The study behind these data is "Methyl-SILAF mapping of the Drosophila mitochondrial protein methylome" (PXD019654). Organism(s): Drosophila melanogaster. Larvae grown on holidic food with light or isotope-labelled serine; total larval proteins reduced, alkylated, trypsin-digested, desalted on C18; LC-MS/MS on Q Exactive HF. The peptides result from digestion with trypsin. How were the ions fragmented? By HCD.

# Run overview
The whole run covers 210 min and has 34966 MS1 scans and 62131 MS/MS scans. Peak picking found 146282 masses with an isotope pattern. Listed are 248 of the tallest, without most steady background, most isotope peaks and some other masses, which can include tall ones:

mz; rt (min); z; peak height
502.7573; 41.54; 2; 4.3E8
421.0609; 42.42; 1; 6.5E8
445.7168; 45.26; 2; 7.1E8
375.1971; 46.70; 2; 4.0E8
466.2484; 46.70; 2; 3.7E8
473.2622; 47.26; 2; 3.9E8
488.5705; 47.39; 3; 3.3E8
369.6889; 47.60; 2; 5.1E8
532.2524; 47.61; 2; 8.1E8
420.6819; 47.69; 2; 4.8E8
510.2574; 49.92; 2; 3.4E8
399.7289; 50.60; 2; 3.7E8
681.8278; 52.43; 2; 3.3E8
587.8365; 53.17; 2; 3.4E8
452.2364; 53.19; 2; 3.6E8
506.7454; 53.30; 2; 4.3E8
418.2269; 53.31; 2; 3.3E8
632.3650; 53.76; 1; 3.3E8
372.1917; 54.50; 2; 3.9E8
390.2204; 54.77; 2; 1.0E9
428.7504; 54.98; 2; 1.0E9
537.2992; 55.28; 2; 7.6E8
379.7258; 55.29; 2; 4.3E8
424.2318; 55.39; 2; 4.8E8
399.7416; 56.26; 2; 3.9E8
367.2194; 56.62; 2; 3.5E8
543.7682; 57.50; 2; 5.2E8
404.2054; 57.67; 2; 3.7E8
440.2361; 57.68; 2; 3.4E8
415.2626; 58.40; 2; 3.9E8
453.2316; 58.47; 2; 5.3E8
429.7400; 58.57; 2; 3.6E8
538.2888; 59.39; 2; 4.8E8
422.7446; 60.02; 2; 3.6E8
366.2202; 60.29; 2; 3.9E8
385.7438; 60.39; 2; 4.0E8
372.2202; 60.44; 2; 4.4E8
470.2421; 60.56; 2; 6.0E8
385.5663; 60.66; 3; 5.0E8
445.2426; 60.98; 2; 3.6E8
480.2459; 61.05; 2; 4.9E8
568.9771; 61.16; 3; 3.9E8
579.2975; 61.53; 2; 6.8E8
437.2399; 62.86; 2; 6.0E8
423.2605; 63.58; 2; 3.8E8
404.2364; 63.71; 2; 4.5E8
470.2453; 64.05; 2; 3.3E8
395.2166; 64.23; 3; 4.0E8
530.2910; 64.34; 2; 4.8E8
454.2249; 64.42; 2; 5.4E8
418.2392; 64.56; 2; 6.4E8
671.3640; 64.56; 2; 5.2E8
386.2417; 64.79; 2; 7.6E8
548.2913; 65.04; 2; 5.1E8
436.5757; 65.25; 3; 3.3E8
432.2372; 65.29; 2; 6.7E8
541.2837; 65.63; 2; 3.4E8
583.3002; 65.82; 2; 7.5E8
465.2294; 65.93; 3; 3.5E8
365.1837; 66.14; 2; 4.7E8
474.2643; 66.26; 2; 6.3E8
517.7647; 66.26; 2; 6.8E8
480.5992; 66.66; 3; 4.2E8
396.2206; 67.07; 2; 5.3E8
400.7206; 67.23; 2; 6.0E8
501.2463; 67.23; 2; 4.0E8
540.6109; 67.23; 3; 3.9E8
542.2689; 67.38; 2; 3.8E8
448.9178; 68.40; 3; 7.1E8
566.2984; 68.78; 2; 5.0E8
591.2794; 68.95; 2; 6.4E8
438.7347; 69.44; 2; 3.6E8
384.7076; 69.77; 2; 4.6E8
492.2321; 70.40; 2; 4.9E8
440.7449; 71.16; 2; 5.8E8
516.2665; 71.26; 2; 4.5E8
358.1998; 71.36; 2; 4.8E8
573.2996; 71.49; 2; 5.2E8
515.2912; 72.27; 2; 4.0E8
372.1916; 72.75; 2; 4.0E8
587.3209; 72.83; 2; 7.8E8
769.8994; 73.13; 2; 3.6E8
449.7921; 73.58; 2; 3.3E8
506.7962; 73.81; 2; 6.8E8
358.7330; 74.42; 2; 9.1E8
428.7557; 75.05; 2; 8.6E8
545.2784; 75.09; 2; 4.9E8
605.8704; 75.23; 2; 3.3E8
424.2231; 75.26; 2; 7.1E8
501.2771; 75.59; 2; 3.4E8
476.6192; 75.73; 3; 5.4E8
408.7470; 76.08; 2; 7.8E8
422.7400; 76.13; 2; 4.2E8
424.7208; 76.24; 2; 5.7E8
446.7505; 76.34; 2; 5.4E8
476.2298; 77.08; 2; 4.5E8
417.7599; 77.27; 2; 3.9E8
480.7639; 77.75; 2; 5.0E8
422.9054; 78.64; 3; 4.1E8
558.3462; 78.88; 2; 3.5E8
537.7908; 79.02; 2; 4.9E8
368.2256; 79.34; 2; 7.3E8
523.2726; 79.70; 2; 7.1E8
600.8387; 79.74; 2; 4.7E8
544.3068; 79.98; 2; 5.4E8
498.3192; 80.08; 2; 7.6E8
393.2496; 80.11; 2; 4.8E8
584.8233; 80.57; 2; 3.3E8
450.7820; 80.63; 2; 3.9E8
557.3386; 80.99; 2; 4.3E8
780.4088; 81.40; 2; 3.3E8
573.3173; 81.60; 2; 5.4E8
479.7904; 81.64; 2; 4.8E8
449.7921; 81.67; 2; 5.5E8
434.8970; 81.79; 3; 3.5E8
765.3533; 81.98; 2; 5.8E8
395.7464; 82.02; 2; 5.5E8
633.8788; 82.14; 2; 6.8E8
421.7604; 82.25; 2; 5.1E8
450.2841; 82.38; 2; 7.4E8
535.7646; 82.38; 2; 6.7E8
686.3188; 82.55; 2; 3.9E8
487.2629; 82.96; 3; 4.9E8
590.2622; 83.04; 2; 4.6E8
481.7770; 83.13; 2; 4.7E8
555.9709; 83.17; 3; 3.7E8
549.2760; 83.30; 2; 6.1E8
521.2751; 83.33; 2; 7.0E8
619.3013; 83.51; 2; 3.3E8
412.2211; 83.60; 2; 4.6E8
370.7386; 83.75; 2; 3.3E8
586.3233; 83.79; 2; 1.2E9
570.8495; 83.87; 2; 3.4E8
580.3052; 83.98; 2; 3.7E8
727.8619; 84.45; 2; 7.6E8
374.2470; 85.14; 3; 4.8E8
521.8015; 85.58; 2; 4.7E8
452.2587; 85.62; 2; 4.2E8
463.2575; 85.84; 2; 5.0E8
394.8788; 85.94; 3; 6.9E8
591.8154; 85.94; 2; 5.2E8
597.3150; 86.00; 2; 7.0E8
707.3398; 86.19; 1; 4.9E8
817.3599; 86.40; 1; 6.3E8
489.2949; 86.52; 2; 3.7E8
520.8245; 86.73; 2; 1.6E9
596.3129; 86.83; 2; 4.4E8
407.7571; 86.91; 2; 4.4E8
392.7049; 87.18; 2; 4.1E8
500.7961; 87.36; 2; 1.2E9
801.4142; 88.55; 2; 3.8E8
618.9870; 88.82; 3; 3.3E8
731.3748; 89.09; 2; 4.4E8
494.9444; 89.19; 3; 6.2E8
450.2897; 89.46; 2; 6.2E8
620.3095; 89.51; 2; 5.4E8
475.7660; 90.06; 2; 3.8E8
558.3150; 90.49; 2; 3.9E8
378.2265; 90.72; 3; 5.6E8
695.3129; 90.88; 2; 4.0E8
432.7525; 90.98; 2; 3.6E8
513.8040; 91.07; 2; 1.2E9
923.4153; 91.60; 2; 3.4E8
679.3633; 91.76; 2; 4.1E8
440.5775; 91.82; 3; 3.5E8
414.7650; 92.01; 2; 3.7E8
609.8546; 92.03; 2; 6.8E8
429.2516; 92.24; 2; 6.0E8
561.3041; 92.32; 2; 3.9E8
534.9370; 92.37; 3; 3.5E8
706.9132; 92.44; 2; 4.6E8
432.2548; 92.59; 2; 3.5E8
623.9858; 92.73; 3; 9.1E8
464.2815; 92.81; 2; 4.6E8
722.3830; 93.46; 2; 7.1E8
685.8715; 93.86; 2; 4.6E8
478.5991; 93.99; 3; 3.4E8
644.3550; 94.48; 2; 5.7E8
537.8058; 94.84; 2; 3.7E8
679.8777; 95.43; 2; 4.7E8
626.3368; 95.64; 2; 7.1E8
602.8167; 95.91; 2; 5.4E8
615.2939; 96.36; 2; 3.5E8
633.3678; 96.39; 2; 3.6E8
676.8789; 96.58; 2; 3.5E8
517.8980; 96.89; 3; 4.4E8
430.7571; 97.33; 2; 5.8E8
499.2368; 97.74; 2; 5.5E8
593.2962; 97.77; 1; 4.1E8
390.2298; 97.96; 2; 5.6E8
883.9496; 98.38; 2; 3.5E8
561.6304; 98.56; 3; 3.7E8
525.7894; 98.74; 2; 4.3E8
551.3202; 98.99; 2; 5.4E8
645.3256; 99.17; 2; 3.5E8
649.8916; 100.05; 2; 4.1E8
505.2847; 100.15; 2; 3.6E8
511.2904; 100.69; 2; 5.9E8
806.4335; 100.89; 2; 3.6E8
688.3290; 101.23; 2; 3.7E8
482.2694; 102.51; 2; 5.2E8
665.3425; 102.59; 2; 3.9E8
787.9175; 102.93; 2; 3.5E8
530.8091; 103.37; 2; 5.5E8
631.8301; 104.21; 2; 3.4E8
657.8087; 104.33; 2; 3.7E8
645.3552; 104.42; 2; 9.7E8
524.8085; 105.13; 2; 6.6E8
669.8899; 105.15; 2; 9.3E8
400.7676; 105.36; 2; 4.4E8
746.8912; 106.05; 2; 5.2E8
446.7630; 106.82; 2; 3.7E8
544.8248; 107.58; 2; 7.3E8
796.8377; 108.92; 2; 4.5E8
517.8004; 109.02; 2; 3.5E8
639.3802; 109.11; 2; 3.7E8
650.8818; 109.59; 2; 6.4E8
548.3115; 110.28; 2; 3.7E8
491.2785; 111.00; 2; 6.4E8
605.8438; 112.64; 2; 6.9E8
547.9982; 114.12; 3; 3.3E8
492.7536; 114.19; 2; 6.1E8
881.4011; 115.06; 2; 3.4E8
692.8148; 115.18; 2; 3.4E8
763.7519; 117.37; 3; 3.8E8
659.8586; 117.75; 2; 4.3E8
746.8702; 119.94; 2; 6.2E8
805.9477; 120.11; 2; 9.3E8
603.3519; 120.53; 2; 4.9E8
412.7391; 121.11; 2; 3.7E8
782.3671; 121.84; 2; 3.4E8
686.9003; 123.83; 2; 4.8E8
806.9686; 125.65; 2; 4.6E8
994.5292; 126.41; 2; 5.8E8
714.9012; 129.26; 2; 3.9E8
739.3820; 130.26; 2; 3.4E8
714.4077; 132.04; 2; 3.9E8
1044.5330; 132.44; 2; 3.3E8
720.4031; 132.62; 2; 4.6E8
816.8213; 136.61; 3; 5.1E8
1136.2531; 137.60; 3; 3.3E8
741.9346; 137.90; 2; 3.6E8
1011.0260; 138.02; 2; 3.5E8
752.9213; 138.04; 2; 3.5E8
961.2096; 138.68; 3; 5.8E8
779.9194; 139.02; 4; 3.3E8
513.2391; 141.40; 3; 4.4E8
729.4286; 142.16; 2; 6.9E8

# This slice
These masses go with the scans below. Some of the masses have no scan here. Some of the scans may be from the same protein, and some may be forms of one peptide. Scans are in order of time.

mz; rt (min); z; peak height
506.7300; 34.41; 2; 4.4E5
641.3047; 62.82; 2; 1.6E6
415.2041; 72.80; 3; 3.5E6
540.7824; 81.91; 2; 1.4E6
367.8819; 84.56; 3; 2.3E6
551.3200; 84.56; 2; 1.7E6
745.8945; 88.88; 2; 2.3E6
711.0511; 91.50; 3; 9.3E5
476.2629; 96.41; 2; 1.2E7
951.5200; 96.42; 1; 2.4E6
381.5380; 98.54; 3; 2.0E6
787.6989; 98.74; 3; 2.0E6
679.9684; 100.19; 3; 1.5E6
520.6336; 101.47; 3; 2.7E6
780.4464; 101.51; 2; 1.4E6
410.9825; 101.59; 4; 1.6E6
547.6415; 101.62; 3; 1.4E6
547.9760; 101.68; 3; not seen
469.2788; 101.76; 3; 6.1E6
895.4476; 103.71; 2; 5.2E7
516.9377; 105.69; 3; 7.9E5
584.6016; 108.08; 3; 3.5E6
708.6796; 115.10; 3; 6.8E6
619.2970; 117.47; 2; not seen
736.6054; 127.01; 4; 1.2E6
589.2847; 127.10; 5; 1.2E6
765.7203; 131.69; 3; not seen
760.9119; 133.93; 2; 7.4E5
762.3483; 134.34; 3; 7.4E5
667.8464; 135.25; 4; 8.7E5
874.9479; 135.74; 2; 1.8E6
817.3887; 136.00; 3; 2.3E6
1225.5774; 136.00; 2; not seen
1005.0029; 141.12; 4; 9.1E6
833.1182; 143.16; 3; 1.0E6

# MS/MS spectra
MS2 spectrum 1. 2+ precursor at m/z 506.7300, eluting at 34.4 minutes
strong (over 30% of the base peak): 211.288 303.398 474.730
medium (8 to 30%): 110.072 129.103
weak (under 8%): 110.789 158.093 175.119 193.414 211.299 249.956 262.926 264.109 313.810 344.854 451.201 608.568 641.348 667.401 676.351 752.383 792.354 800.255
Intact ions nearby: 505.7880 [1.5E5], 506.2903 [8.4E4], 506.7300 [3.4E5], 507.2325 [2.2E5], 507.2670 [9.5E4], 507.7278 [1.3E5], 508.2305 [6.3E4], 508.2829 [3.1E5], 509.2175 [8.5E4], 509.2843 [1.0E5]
Proposed peptide: no peptide assigned

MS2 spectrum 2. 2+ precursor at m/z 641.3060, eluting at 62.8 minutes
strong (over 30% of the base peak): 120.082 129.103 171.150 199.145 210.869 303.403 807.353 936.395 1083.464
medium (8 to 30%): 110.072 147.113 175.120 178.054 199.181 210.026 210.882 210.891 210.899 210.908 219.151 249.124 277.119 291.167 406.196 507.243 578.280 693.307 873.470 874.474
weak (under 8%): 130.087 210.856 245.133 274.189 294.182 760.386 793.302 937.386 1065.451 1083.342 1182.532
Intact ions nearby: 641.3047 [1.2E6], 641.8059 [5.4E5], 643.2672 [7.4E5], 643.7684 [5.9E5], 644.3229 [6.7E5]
Proposed peptide: VVFENDATDGSK
How sure: 0.99
Protein: Cytoplasmic aconitate hydratase (C7LA95)
Identified fragments: 120.082 = immonium F | 129.103 = y1-H2O | 130.087 = y1-NH3 | 147.113 = y1 | 171.150 = a2 | 199.145 = b2 | 249.124 = internal FE-CO | 277.119 = internal FE | 291.167 = y3 | 406.196 = y4 | 507.243 = y5 | 578.280 = y6 | 693.307 = y7 | 807.353 = y8 | 936.395 = y9 | 1065.451 = y10-H2O | 1083.464 = y10 | 1182.532 = y11

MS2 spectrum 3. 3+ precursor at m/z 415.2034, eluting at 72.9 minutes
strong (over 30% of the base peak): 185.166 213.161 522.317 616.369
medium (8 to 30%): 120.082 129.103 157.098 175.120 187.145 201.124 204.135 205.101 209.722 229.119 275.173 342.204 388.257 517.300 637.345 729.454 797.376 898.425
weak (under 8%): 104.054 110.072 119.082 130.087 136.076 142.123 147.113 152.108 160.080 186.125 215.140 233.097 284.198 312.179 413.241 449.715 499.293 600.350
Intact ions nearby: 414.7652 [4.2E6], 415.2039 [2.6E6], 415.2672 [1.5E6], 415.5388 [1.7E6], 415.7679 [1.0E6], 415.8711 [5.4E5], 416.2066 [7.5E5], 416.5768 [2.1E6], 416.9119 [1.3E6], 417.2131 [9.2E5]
Proposed peptide: LTMTC(cam)DPIHR
How sure: 0.99
Protein: GH20802p (Dmel\CG2233, Q9W3L4)
Identified fragments: 104.054 = immonium M | 110.072 = immonium H | 175.120 = y1 | 187.145 = a2 | 215.140 = b2 | 312.179 = y2 | 449.715 = y7^2 | 522.317 = y4 | 637.345 = y5 | 797.376 = y6 | 898.425 = y7
Looks chimeric with: VIVEIAGK, 2+, precursor 414.76. Ions: 147.113 = y1 | 204.135 = y2 | 213.161 = b2 | 275.173 = y3 | 388.257 = y4 | 517.300 = y5 | 616.369 = y6 | 729.454 = y7

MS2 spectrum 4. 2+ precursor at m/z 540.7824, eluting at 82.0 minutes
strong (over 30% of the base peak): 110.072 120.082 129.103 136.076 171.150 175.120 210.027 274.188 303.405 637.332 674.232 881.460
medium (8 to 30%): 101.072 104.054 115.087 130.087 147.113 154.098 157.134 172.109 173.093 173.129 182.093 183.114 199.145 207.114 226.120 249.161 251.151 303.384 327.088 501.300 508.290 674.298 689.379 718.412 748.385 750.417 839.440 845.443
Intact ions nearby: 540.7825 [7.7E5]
Proposed peptide: QAMIEVYAR
How sure: 0.99
Protein: Angiotensin-converting enzyme-related protein (Acer, Q9VLJ6)
Identified fragments: 101.072 = a1 | 104.054 = immonium M | 136.076 = immonium Y | 172.109 = a2 | 175.120 = y1 | 182.093 = b2-H2O | 508.290 = y4 | 637.332 = y5 | 750.417 = y6 | 881.460 = y7

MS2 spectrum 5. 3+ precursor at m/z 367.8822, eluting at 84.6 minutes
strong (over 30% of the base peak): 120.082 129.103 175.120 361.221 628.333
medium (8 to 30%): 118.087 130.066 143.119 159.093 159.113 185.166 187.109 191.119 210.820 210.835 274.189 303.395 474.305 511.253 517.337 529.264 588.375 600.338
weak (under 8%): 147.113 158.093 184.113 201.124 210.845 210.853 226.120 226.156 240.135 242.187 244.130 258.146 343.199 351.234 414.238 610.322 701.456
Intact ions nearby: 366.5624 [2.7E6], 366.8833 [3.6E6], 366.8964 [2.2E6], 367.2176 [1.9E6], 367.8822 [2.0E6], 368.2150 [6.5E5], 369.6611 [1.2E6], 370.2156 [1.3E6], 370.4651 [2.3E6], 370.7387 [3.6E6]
Proposed peptide: DGIKDVISVR
How sure: 0.99
Protein: GH20802p (Dmel\CG2233, Q9W3L4)
Identified fragments: 158.093 = y1-NH3 | 175.120 = y1 | 258.146 = a3 | 274.189 = y2 | 343.199 = internal KDV | 361.221 = y3 | 414.238 = b4 | 474.305 = y4 | 511.253 = b5-H2O | 529.264 = b5 | 600.338 = a6 | 610.322 = b6-H2O | 628.333 = b6

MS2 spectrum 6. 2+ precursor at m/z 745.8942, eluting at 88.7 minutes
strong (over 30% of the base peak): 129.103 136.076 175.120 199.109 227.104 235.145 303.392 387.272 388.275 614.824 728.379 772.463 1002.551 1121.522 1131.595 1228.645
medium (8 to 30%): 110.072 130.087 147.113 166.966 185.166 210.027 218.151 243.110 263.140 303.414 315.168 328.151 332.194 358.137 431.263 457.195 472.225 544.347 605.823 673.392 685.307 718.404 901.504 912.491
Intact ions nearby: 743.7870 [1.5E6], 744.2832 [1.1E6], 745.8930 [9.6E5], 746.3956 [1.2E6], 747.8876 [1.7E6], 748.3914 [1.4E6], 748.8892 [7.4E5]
Proposed peptide: YVPETEVEIVNAK
How sure: 0.99
Protein: leucine--tRNA ligase (LeuRS-m, Q9VZ82)
Identified fragments: 129.103 = y1-H2O | 130.087 = y1-NH3 | 136.076 = immonium Y | 147.113 = y1 | 199.109 = internal PE-CO | 218.151 = y2 | 227.104 = internal PE | 235.145 = a2 | 263.140 = b2 | 315.168 = y3-NH3 | 328.151 = internal PET | 332.194 = y3 | 431.263 = y4 | 457.195 = internal PETE | 544.347 = y5 | 605.823 = y11-H2O^2 | 614.824 = y11^2 | 673.392 = y6 | 685.307 = internal PETEVE | 772.463 = y7 | 901.504 = y8 | 1002.551 = y9 | 1131.595 = y10 | 1228.645 = y11

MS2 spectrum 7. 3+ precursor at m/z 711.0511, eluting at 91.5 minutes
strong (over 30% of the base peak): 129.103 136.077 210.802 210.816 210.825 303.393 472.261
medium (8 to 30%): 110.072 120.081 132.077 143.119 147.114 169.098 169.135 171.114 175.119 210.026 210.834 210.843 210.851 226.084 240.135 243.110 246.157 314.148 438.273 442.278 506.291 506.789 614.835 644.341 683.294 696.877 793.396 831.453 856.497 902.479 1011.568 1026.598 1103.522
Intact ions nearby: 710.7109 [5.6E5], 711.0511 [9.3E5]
Proposed peptide: NQAVLKETKEPVVMTWEK picked at isotope +1
How sure: 0.80
Protein: leucine--tRNA ligase (LeuRS-m, Q9VZ82), if the peptide is right
Identified fragments: 129.103 = y1-H2O | 147.114 = y1 | 226.084 = b2-NH3 | 243.110 = b2 | 314.148 = b3 | 793.396 = y6

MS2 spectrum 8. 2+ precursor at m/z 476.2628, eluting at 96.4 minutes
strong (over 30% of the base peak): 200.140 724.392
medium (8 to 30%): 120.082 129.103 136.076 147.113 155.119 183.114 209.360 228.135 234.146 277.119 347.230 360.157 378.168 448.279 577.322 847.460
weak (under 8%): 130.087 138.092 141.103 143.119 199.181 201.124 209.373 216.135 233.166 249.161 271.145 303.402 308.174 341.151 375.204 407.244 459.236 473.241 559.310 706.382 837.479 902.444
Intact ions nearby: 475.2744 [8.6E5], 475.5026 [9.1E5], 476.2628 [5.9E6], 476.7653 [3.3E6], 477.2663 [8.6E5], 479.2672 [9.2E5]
Proposed peptide: NLFETISK
How sure: 0.99
Protein: GH20802p (Dmel\CG2233, Q9W3L4)
Identified fragments: 120.082 = immonium F | 129.103 = y1-H2O | 130.087 = y1-NH3 | 147.113 = y1 | 183.114 = internal IS-H2O | 200.140 = a2 | 201.124 = internal IS | 216.135 = y2-H2O | 228.135 = b2 | 234.146 = y2 | 277.119 = internal FE | 347.230 = y3 | 360.157 = internal FET-H2O | 375.204 = b3 | 378.168 = internal FET | 448.279 = y4 | 559.310 = y5-H2O | 577.322 = y5 | 706.382 = y6-H2O | 724.392 = y6 | 837.479 = y7

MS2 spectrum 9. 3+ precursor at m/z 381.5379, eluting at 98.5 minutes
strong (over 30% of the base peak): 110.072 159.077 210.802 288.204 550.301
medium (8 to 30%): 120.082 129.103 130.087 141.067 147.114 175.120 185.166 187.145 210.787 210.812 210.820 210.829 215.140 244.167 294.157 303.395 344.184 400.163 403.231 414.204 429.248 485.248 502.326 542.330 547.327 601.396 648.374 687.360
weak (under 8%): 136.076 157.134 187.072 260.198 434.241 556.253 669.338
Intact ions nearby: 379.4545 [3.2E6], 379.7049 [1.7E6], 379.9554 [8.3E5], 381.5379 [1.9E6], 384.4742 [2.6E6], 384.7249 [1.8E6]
Proposed peptide: DAIGVHFDIR
How sure: 0.99
Protein: GH20802p (Dmel\CG2233, Q9W3L4)
Identified fragments: 110.072 = immonium H | 120.082 = immonium F | 159.077 = a2 | 175.120 = y1 | 187.072 = b2 | 288.204 = y2 | 294.157 = internal GVH | 344.184 = y5^2 | 400.163 = internal HFD | 403.231 = y3 | 550.301 = y4 | 687.360 = y5

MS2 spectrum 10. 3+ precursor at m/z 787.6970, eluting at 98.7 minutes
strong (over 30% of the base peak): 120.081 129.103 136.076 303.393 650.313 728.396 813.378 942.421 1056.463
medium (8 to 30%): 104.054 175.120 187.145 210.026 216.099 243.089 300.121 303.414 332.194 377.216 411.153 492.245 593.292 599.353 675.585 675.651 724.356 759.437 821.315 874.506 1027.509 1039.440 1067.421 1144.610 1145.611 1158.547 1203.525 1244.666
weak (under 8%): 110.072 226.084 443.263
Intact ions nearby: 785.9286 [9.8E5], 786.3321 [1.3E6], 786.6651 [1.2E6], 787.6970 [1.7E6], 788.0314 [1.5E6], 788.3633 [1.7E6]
Proposed peptide: SKLNGVEPSDMFNEYGTDTTR
How sure: 0.99
Protein: leucine--tRNA ligase (LeuRS-m, Q9VZ82)
Identified fragments: 104.054 = immonium M | 120.081 = immonium F | 136.076 = immonium Y | 175.120 = y1 | 300.121 = internal PSD | 377.216 = y3 | 443.263 = b4 | 492.245 = y4 | 593.292 = y5 | 599.353 = b6 | 650.313 = y6 | 728.396 = b7 | 813.378 = y7 | 942.421 = y8 | 1027.509 = b10 | 1039.440 = y9-NH3 | 1056.463 = y9 | 1158.547 = b11 | 1203.525 = y10

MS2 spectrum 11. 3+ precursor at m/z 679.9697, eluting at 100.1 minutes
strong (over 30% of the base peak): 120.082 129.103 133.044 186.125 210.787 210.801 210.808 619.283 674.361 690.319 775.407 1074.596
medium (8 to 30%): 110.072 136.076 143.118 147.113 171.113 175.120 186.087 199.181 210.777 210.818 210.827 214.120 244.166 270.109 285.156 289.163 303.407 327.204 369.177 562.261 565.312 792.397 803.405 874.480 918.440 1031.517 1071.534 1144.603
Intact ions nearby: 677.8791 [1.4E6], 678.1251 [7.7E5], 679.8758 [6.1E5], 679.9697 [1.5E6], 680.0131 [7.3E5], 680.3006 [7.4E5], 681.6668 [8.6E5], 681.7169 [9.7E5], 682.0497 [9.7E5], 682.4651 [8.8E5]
Proposed peptide: LGC(cam)SFDWNHELSTC(cam)SPK
How sure: 0.90
Protein: leucine--tRNA ligase (LeuRS-m, Q9VZ82)
Identified fragments: 110.072 = immonium H | 120.082 = immonium F | 129.103 = y1-H2O | 133.044 = immonium C(cam) | 143.118 = a2 | 147.113 = y1 | 171.113 = b2 | 244.166 = y2 | 792.397 = y7
Looks chimeric with: NAVSLVTGGASGLGR, 2+, precursor 679.88. Ions: 175.120 = y1 | 186.087 = b2 | 285.156 = b3 | 674.361 = y8 | 775.407 = y9 | 874.480 = y10 | 1074.596 = y12

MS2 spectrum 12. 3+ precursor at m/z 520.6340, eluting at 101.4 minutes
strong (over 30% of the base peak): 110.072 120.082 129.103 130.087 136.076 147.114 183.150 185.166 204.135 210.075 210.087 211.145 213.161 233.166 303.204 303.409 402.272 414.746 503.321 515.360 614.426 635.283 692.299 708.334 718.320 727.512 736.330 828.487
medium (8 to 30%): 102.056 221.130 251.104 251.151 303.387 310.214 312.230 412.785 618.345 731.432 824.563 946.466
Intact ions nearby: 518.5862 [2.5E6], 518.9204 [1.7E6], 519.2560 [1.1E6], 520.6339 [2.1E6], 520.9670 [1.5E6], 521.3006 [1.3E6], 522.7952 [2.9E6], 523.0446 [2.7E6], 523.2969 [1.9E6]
Proposed peptide: YREEGTPLVLVVGK
How sure: 0.99
Protein: Cytoplasmic aconitate hydratase (C7LA95)
Identified fragments: 102.056 = immonium E | 129.103 = y1-H2O | 130.087 = y1-NH3 | 136.076 = immonium Y | 147.114 = y1 | 204.135 = y2 | 303.204 = y3 | 310.214 = internal PLV | 312.230 = internal VLV | 402.272 = y4 | 412.785 = y8^2 | 515.360 = y5 | 614.426 = y6 | 635.283 = b5 | 708.334 = a6 | 718.320 = b6-H2O | 727.512 = y7 | 736.330 = b6 | 824.563 = y8 | 946.466 = b8

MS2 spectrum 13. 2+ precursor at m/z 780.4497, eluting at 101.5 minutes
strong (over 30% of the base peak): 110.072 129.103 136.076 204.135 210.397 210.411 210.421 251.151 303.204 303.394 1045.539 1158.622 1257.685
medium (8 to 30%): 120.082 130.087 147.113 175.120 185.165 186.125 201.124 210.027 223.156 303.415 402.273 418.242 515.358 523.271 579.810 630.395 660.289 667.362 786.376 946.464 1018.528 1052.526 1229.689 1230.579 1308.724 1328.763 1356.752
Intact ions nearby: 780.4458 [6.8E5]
Same neutral mass as scan 12, in a different charge state and at about the same time. The peaks in common include scan 12's b8, y1, y2, y3, y4 and y5.
Proposed peptide: YREEGTPLVLVVGK
How sure: 0.90
Protein: Cytoplasmic aconitate hydratase (C7LA95)
Identified fragments: 129.103 = y1-H2O | 130.087 = y1-NH3 | 136.076 = immonium Y | 147.113 = y1 | 186.125 = y2-H2O | 204.135 = y2 | 303.204 = y3 | 402.273 = y4 | 515.358 = y5 | 523.271 = b9^2 | 579.810 = b10^2 | 946.464 = b8 | 1045.539 = b9 | 1158.622 = b10 | 1229.689 = a11 | 1257.685 = b11 | 1328.763 = a12 | 1356.752 = b12

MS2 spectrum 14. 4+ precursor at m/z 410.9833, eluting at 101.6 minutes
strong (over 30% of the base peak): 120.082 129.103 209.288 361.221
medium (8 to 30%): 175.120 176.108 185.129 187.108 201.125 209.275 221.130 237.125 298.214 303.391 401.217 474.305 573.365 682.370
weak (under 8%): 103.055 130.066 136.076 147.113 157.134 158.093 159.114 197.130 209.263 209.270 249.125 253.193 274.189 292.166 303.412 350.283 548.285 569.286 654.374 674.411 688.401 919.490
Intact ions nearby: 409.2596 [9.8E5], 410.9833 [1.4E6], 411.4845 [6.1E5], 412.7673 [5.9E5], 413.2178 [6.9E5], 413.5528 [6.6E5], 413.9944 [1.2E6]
Relative to scan 5, this peptide measures about 539.28 Da heavier. Shared peaks include that scan's y1, y2, y3 and y4.
Proposed peptide: FTYKDGIKDVISVR
How sure: 0.99
Protein: GH20802p (Dmel\CG2233, Q9W3L4)
Identified fragments: 120.082 = immonium F | 136.076 = immonium Y | 158.093 = y1-NH3 | 159.114 = internal SV-CO | 175.120 = y1 | 187.108 = internal SV | 201.125 = internal IS | 221.130 = a2 | 249.125 = b2 | 274.189 = y2 | 292.166 = internal YK | 361.221 = y3 | 474.305 = y4 | 688.401 = y6

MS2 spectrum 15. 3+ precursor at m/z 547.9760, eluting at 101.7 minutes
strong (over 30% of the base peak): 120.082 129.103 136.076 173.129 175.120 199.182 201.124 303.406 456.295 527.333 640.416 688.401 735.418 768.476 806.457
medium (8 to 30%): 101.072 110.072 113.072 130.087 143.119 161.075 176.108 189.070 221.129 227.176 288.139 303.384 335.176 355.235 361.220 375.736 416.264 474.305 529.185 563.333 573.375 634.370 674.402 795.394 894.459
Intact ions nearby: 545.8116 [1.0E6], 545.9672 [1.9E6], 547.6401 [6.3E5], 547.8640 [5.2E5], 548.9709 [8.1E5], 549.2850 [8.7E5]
Proposed peptide: FTYKDGIKDVISVR picked at isotope +1
How sure: 0.90
Protein: GH20802p (Dmel\CG2233, Q9W3L4)
Identified fragments: 120.082 = immonium F | 136.076 = immonium Y | 175.120 = y1 | 221.129 = a2 | 361.220 = y3 | 456.295 = y4-H2O | 474.305 = y4 | 573.375 = y5 | 688.401 = y6

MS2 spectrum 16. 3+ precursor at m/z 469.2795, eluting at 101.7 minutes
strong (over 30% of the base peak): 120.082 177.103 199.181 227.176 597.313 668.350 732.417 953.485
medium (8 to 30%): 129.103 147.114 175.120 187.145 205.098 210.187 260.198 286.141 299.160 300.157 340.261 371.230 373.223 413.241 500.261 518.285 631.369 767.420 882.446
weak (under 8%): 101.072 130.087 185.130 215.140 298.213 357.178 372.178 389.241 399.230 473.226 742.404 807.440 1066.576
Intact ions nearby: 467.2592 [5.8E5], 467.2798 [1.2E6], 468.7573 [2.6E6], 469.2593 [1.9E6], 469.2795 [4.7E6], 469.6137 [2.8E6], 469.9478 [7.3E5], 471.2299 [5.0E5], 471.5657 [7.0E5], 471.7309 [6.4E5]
Proposed peptide: LIILADVAPTSHR
How sure: 0.99
Protein: leucine--tRNA ligase (LeuRS-m, Q9VZ82)
Identified fragments: 175.120 = y1 | 185.130 = internal LA | 199.181 = a2 | 227.176 = b2 | 286.141 = internal ADV | 298.213 = internal ILA | 299.160 = y5^2 | 300.157 = internal LAD | 340.261 = b3 | 357.178 = internal ADVA | 413.241 = internal ILAD | 500.261 = y4 | 597.313 = y5 | 668.350 = y6 | 767.420 = y7 | 882.446 = y8 | 953.485 = y9 | 1066.576 = y10

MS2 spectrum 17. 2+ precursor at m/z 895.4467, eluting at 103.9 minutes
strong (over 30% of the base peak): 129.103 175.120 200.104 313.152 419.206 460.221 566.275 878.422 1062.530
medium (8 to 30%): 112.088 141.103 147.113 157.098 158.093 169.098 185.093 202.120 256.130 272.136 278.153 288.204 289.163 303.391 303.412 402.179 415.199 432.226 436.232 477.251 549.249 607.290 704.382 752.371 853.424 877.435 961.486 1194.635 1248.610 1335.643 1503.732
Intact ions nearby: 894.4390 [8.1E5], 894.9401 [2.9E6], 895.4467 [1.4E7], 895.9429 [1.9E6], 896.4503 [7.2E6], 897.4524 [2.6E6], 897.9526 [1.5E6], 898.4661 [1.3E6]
Proposed peptide: GVEPASWTEQNIAQMK picked at isotope +1
How sure: 0.90
Protein: leucine--tRNA ligase (LeuRS-m, Q9VZ82)
Identified fragments: 129.103 = a2 | 147.113 = y1 | 157.098 = b2 | 256.130 = internal PAS | 278.153 = y2 | 460.221 = y4-NH3 | 477.251 = y4 | 704.382 = y6 | 752.371 = y13^2 | 961.486 = y8 | 1062.530 = y9 | 1248.610 = y10 | 1335.643 = y11 | 1503.732 = y13

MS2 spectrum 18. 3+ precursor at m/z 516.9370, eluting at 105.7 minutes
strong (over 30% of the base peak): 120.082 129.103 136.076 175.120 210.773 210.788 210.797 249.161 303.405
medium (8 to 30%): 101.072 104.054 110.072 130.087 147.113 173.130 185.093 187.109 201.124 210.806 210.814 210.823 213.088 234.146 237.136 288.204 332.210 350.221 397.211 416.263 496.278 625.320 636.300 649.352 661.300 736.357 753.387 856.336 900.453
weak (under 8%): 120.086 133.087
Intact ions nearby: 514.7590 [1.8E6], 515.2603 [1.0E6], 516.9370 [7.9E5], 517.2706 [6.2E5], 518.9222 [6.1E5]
Proposed peptide: HVIPAMFQEVYSK
How sure: 0.99
Protein: Cytoplasmic aconitate hydratase (C7LA95)
Identified fragments: 101.072 = immonium Q | 104.054 = immonium M | 110.072 = immonium H | 120.082 = immonium F | 129.103 = y1-H2O | 130.087 = y1-NH3 | 136.076 = immonium Y | 147.113 = y1 | 234.146 = y2 | 237.136 = b2 | 332.210 = b3-H2O | 350.221 = b3 | 397.211 = y3 | 496.278 = y4 | 625.320 = y5 | 649.352 = b6 | 736.357 = y6-NH3 | 753.387 = y6 | 900.453 = y7

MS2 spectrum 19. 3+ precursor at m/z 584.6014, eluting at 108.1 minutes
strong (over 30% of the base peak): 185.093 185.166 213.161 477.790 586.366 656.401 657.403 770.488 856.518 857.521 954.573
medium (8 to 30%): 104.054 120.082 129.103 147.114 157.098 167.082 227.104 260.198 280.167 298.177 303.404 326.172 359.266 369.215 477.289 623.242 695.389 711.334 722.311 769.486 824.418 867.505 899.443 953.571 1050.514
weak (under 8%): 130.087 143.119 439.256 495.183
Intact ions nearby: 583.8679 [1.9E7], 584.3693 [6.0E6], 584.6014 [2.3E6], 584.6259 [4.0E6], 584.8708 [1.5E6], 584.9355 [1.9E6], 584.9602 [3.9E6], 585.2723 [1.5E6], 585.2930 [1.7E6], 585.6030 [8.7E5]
Proposed peptide: LHEFPAFGMVQC(cam)C(cam)R
How sure: 0.90
Protein: GH20802p (Dmel\CG2233, Q9W3L4)
Identified fragments: 104.054 = immonium M | 120.082 = immonium F | 495.183 = y3 | 623.242 = y4 | 722.311 = y5 | 824.418 = b7-H2O | 899.443 = b8
Looks chimeric with: VLPSIAPEVLK, 2+, precursor 583.37. Ions: 147.114 = y1 | 213.161 = b2 | 260.198 = y2 | 359.266 = y3 | 656.401 = y6 | 769.486 = y7 | 856.518 = y8 | 953.571 = y9

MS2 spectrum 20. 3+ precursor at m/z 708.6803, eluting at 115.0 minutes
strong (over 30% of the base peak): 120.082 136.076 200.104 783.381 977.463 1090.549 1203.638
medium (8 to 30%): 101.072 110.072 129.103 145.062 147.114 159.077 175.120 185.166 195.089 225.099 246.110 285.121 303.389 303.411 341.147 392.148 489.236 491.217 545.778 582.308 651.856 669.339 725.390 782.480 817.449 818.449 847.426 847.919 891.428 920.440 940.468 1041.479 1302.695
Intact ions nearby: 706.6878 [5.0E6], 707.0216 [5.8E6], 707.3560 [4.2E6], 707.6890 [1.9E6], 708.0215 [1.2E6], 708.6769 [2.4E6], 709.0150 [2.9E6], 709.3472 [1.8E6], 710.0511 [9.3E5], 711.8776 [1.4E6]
Proposed peptide: SGTGQDEFVIIGHNSPFYR
How sure: 0.99
Protein: GH20802p (Dmel\CG2233, Q9W3L4)
Identified fragments: 101.072 = immonium Q | 110.072 = immonium H | 120.082 = immonium F | 136.076 = immonium Y | 145.062 = b2 | 159.077 = internal GT | 175.120 = y1 | 195.089 = internal GH | 246.110 = b3 | 285.121 = b4-H2O | 392.148 = internal DEF | 489.236 = y8^2 | 491.217 = internal DEFV | 545.778 = y9^2 | 582.308 = y4 | 651.856 = y11^2 | 669.339 = y5 | 725.390 = y12^2 | 783.381 = y6 | 847.426 = y14^2 | 920.440 = y7 | 977.463 = y8 | 1090.549 = y9 | 1203.638 = y10 | 1302.695 = y11

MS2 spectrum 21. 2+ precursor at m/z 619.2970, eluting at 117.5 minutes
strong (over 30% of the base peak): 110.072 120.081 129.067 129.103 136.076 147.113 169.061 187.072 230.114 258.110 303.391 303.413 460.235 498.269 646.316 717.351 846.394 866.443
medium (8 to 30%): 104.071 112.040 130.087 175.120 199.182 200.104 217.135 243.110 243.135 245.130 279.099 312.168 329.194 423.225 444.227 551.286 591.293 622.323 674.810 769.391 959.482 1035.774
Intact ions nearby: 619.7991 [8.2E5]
Proposed peptide: (ac)-SGANPFAQFEK
How sure: 0.99
Protein: Cytoplasmic aconitate hydratase (C7LA95)
Identified fragments: 120.081 = immonium F | 129.103 = y1-H2O | 130.087 = y1-NH3 | 147.113 = y1 | 169.061 = b2-H2O | 187.072 = b2 | 230.114 = a3 | 243.110 = internal GAN | 258.110 = b3 | 423.225 = y3 | 444.227 = internal PFAQ | 551.286 = y4 | 591.293 = internal PFAQF | 622.323 = y5 | 769.391 = y6 | 866.443 = y7

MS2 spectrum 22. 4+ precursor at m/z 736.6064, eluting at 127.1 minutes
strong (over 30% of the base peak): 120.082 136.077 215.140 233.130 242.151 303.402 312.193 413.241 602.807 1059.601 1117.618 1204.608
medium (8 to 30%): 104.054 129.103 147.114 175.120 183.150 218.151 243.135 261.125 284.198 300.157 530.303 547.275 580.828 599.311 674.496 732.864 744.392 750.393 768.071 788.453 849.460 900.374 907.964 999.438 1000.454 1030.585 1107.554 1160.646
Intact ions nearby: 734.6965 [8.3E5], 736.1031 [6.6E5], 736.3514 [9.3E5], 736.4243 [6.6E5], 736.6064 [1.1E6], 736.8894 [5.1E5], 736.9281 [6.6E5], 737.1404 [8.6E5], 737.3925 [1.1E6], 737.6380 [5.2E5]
Proposed peptide: DSQDKYYVLSMFPYPSGNLHMGHVR picked at isotope +2
How sure: 0.90
Protein: leucine--tRNA ligase (LeuRS-m, Q9VZ82)
Identified fragments: 104.054 = immonium M | 120.082 = immonium F | 136.077 = immonium Y | 175.120 = y1 | 300.157 = y5^2 | 599.311 = y5 | 602.807 = y11^2 | 732.864 = y13^2 | 849.460 = y7 | 900.374 = b7 | 999.438 = b8 | 1107.554 = y10 | 1204.608 = y11

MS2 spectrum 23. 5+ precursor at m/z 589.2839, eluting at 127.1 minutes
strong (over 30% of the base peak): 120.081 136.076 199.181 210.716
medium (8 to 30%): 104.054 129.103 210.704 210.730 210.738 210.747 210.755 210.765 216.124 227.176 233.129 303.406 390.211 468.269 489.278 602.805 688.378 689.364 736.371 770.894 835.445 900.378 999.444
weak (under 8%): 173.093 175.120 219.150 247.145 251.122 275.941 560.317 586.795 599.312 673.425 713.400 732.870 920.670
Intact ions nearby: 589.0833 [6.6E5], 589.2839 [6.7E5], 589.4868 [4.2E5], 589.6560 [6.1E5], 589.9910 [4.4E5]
Proposed peptide: DSQDKYYVLSMFPYPSGNLHMGHVR picked at isotope +1
How sure: 0.90
Protein: leucine--tRNA ligase (LeuRS-m, Q9VZ82)
Identified fragments: 104.054 = immonium M | 120.081 = immonium F | 136.076 = immonium Y | 175.120 = y1 | 468.269 = y4 | 599.312 = y5 | 602.805 = y11^2 | 732.870 = y13^2 | 736.371 = y6 | 900.378 = b7 | 999.444 = b8

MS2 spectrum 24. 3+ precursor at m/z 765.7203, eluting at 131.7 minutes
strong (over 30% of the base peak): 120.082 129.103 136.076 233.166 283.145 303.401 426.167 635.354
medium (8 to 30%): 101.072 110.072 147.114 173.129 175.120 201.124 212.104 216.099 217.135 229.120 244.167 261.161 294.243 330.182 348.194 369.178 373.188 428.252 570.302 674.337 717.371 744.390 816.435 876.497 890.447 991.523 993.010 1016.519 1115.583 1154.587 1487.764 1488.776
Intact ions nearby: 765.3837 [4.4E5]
Proposed peptide: YFDLASIDSKYDQLPYSIR picked at isotope +1
How sure: 0.90
Protein: Cytoplasmic aconitate hydratase (C7LA95)
Identified fragments: 101.072 = immonium Q | 120.082 = immonium F | 136.076 = immonium Y | 175.120 = y1 | 283.145 = a2 | 426.167 = b3 | 635.354 = y5 | 876.497 = y7 | 991.523 = y8 | 1154.587 = y9

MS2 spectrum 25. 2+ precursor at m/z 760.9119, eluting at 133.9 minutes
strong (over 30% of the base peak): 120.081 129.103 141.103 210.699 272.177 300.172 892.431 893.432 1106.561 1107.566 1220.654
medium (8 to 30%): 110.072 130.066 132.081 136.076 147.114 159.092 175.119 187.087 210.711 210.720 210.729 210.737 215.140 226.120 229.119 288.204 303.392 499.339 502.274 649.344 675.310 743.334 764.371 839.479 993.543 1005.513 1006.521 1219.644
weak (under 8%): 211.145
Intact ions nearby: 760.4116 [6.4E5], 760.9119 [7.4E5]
Proposed peptide: LWLTLQDFQQAR picked at isotope +2
How sure: 0.99
Protein: leucine--tRNA ligase (LeuRS-m, Q9VZ82)
Identified fragments: 120.081 = immonium F | 159.092 = immonium W | 175.119 = y1 | 272.177 = a2 | 300.172 = b2 | 502.274 = y4 | 649.344 = y5 | 764.371 = y6 | 892.431 = y7 | 893.432 = y7 iso1 | 1005.513 = y8 | 1006.521 = y8 iso1 | 1106.561 = y9 | 1107.566 = y9 iso1 | 1219.644 = y10 | 1220.654 = y10 iso1

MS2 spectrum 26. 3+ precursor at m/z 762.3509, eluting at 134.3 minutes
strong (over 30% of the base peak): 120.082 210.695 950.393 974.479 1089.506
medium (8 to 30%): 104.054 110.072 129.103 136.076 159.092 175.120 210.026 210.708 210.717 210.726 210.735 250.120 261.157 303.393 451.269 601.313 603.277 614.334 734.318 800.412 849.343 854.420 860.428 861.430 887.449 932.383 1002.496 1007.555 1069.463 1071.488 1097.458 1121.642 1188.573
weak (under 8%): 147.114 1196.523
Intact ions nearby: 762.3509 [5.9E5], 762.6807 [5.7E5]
Proposed peptide: RETDTMDTFVDSSWYYLR
How sure: 0.99
Protein: leucine--tRNA ligase (LeuRS-m, Q9VZ82)
Identified fragments: 104.054 = immonium M | 120.082 = immonium F | 136.076 = immonium Y | 159.092 = immonium W | 175.120 = y1 | 451.269 = y3 | 603.277 = b5 | 614.334 = y4 | 734.318 = b6 | 800.412 = y5 | 849.343 = b7 | 887.449 = y6 | 932.383 = b8-H2O | 950.393 = b8 | 974.479 = y7 | 1069.463 = a9 | 1071.488 = y8-H2O | 1089.506 = y8 | 1097.458 = b9 | 1188.573 = y9 | 1196.523 = b10

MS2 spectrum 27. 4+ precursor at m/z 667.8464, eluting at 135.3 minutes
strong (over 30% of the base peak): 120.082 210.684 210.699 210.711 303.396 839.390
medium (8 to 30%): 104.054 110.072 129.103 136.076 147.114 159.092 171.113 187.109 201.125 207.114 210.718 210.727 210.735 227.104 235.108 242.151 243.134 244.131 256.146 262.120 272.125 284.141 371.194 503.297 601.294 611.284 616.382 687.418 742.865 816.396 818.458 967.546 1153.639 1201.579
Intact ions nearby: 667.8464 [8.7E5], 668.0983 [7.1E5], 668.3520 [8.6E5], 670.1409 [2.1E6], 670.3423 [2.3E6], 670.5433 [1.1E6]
Proposed peptide: VTHSDALDIAFNTESVTSYLIDKK picked at isotope +1
How sure: 0.85
Protein: leucine--tRNA ligase (LeuRS-m, Q9VZ82)
Identified fragments: 110.072 = immonium H | 120.082 = immonium F | 129.103 = y1-H2O | 136.076 = immonium Y | 147.114 = y1 | 187.109 = y3-NH3^2 | 201.125 = b2 | 611.284 = b6 | 839.390 = b8 | 967.546 = y8 | 1153.639 = y10

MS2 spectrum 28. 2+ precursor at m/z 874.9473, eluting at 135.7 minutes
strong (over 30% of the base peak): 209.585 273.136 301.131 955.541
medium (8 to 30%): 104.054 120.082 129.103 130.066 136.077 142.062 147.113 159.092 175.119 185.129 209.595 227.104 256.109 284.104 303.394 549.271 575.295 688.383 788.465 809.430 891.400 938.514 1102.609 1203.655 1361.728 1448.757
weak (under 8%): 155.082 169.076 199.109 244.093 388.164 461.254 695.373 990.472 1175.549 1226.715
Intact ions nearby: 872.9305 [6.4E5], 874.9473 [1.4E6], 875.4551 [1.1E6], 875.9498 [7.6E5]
Proposed peptide: NWSSATFPGILNWQK
How sure: 0.99
Protein: leucine--tRNA ligase (LeuRS-m, Q9VZ82)
Identified fragments: 120.082 = immonium F | 129.103 = y1-H2O | 147.113 = y1 | 155.082 = internal PG | 159.092 = immonium W | 273.136 = a2 | 284.104 = b2-NH3 | 301.131 = b2 | 388.164 = b3 | 461.254 = y3 | 575.295 = y4 | 688.383 = y5 | 891.400 = b8 | 938.514 = y8-NH3 | 955.541 = y8 | 1102.609 = y9 | 1203.655 = y10 | 1361.728 = y12 | 1448.757 = y13

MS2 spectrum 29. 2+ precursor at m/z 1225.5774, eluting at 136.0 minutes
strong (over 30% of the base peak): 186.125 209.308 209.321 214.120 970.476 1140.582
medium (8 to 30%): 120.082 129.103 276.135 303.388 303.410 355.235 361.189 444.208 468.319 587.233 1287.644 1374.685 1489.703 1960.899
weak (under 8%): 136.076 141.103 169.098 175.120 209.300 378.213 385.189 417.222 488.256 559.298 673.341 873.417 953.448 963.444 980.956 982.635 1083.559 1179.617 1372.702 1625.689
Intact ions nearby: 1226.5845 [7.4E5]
Proposed peptide: NVFQPMGWDSFGLPAENAANQR picked at isotope +1
How sure: 0.98
Protein: leucine--tRNA ligase (LeuRS-m, Q9VZ82)
Identified fragments: 120.082 = immonium F | 141.103 = internal PA-CO | 169.098 = internal PA | 175.120 = y1 | 186.125 = a2 | 214.120 = b2 | 276.135 = internal FQ | 361.189 = b3 | 417.222 = y3 | 488.256 = y4 | 559.298 = y5 | 587.233 = internal PMGWD | 673.341 = y6 | 873.417 = y8 | 953.448 = y9-NH3 | 970.476 = y9 | 980.956 = y18^2 | 1083.559 = y10 | 1140.582 = y11 | 1287.644 = y12 | 1374.685 = y13 | 1489.703 = y14 | 1960.899 = y18

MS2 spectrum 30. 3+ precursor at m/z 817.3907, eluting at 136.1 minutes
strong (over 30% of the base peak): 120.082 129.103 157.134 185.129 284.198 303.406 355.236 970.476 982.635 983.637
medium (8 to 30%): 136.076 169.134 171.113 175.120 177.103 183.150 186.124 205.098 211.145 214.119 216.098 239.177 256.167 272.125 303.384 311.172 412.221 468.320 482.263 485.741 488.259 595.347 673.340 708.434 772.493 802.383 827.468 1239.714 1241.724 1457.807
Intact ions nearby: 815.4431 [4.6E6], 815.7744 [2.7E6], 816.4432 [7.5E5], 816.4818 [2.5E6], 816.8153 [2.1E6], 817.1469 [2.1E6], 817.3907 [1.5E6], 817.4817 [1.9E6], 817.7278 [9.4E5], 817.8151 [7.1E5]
Proposed peptide: NVFQPMGWDSFGLPAENAANQR picked at isotope +1
How sure: 0.90
Protein: leucine--tRNA ligase (LeuRS-m, Q9VZ82)
Identified fragments: 120.082 = immonium F | 175.120 = y1 | 186.124 = a2 | 214.119 = b2 | 485.741 = y9^2 | 488.259 = y4 | 673.340 = y6 | 802.383 = y7 | 970.476 = y9

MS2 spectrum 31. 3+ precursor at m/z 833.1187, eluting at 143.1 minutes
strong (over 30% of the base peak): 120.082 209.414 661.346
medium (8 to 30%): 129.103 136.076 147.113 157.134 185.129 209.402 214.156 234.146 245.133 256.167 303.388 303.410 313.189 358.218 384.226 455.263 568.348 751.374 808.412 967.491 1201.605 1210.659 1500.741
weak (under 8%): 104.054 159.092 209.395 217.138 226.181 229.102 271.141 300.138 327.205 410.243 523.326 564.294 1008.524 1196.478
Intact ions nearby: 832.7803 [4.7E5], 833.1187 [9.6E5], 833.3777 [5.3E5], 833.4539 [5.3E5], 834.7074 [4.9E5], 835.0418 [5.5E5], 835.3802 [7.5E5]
Proposed peptide: ALAAQIIMLAPMAPHFASELWSK picked at isotope +1
How sure: 0.90
Protein: leucine--tRNA ligase (LeuRS-m, Q9VZ82)
Identified fragments: 104.054 = immonium M | 120.082 = immonium F | 129.103 = y1-H2O | 147.113 = y1 | 157.134 = a2 | 159.092 = immonium W | 185.129 = b2 | 234.146 = y2 | 256.167 = b3 | 271.141 = internal AAQ | 300.138 = internal APM | 313.189 = internal AQI | 327.205 = b4 | 358.218 = internal IIM | 384.226 = internal LAAQ | 455.263 = b5 | 568.348 = b6 | 967.491 = y8 | 1201.605 = y10 | 1500.741 = y13

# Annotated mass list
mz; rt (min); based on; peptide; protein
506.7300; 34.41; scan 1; unknown; -
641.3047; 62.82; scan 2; VVFENDATDGSK; Cytoplasmic aconitate hydratase (C7LA95)
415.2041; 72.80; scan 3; LTMTC(cam)DPIHR; GH20802p (Q9W3L4)
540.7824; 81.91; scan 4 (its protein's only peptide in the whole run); QAMIEVYAR; Acer (rests on one peptide)
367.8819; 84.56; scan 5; DGIKDVISVR; GH20802p (Q9W3L4)
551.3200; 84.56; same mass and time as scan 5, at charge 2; DGIKDVISVR; GH20802p (Q9W3L4)
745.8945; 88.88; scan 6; YVPETEVEIVNAK; LeuRS-m
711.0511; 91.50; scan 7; NQAVLKETKEPVVMTWEK picked at isotope +1 (uncertain); LeuRS-m, if the peptide is right
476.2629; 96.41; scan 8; NLFETISK; GH20802p (Q9W3L4)
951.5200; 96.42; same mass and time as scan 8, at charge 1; NLFETISK; GH20802p (Q9W3L4)
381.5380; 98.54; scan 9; DAIGVHFDIR; GH20802p (Q9W3L4)
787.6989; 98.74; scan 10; SKLNGVEPSDMFNEYGTDTTR; LeuRS-m
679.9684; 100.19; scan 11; LGC(cam)SFDWNHELSTC(cam)SPK; LeuRS-m
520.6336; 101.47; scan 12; YREEGTPLVLVVGK; Cytoplasmic aconitate hydratase (C7LA95)
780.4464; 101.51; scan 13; YREEGTPLVLVVGK; Cytoplasmic aconitate hydratase (C7LA95)
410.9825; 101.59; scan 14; FTYKDGIKDVISVR; GH20802p (Q9W3L4)
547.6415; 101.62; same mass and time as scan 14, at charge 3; FTYKDGIKDVISVR; GH20802p (Q9W3L4)
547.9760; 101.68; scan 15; FTYKDGIKDVISVR picked at isotope +1; GH20802p (Q9W3L4)
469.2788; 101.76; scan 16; LIILADVAPTSHR; LeuRS-m
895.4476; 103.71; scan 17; GVEPASWTEQNIAQMK picked at isotope +1; LeuRS-m
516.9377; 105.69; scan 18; HVIPAMFQEVYSK; Cytoplasmic aconitate hydratase (C7LA95)
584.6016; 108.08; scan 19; LHEFPAFGMVQC(cam)C(cam)R; GH20802p (Q9W3L4)
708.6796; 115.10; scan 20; SGTGQDEFVIIGHNSPFYR; GH20802p (Q9W3L4)
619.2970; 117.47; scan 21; (ac)-SGANPFAQFEK; Cytoplasmic aconitate hydratase (C7LA95)
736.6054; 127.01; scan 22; DSQDKYYVLSMFPYPSGNLHMGHVR picked at isotope +2; LeuRS-m
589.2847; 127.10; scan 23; DSQDKYYVLSMFPYPSGNLHMGHVR picked at isotope +1; LeuRS-m
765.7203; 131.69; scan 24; YFDLASIDSKYDQLPYSIR picked at isotope +1; Cytoplasmic aconitate hydratase (C7LA95)
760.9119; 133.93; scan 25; LWLTLQDFQQAR picked at isotope +2; LeuRS-m
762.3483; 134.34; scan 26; RETDTMDTFVDSSWYYLR; LeuRS-m
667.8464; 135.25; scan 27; VTHSDALDIAFNTESVTSYLIDKK picked at isotope +1; LeuRS-m
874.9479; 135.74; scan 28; NWSSATFPGILNWQK; LeuRS-m
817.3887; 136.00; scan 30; NVFQPMGWDSFGLPAENAANQR picked at isotope +1; LeuRS-m
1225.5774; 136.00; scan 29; NVFQPMGWDSFGLPAENAANQR picked at isotope +1; LeuRS-m
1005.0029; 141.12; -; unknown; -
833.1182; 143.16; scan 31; ALAAQIIMLAPMAPHFASELWSK picked at isotope +1; LeuRS-m

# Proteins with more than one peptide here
- Scans 2, 12, 13, 18, 21 and 24: 5 peptides of Cytoplasmic aconitate hydratase (C7LA95). These scans cover residues 35-45, 56-74, 225-236, 646-658 and 802-815 of its 932 residues.
- Scans 3, 5, 8, 9, 14, 15, 19 and 20: 7 peptides of GH20802p (Dmel\CG2233, Q9W3L4). These scans cover residues 90-113, 199-206, 269-278, 327-345 and 370-383 of its 414 residues.
- Scans 6, 10, 11, 16, 17, 22, 23, 25, 26, 27, 28, 29, 30 and 31: 12 peptides of leucine--tRNA ligase (LeuRS-m, Q9VZ82). These scans cover residues 59-83, 101-138, 144-160, 457-474, 554-566, 589-637, 639-650, 724-746 and 805-828 of its 869 residues. Scan 7 may belong here too.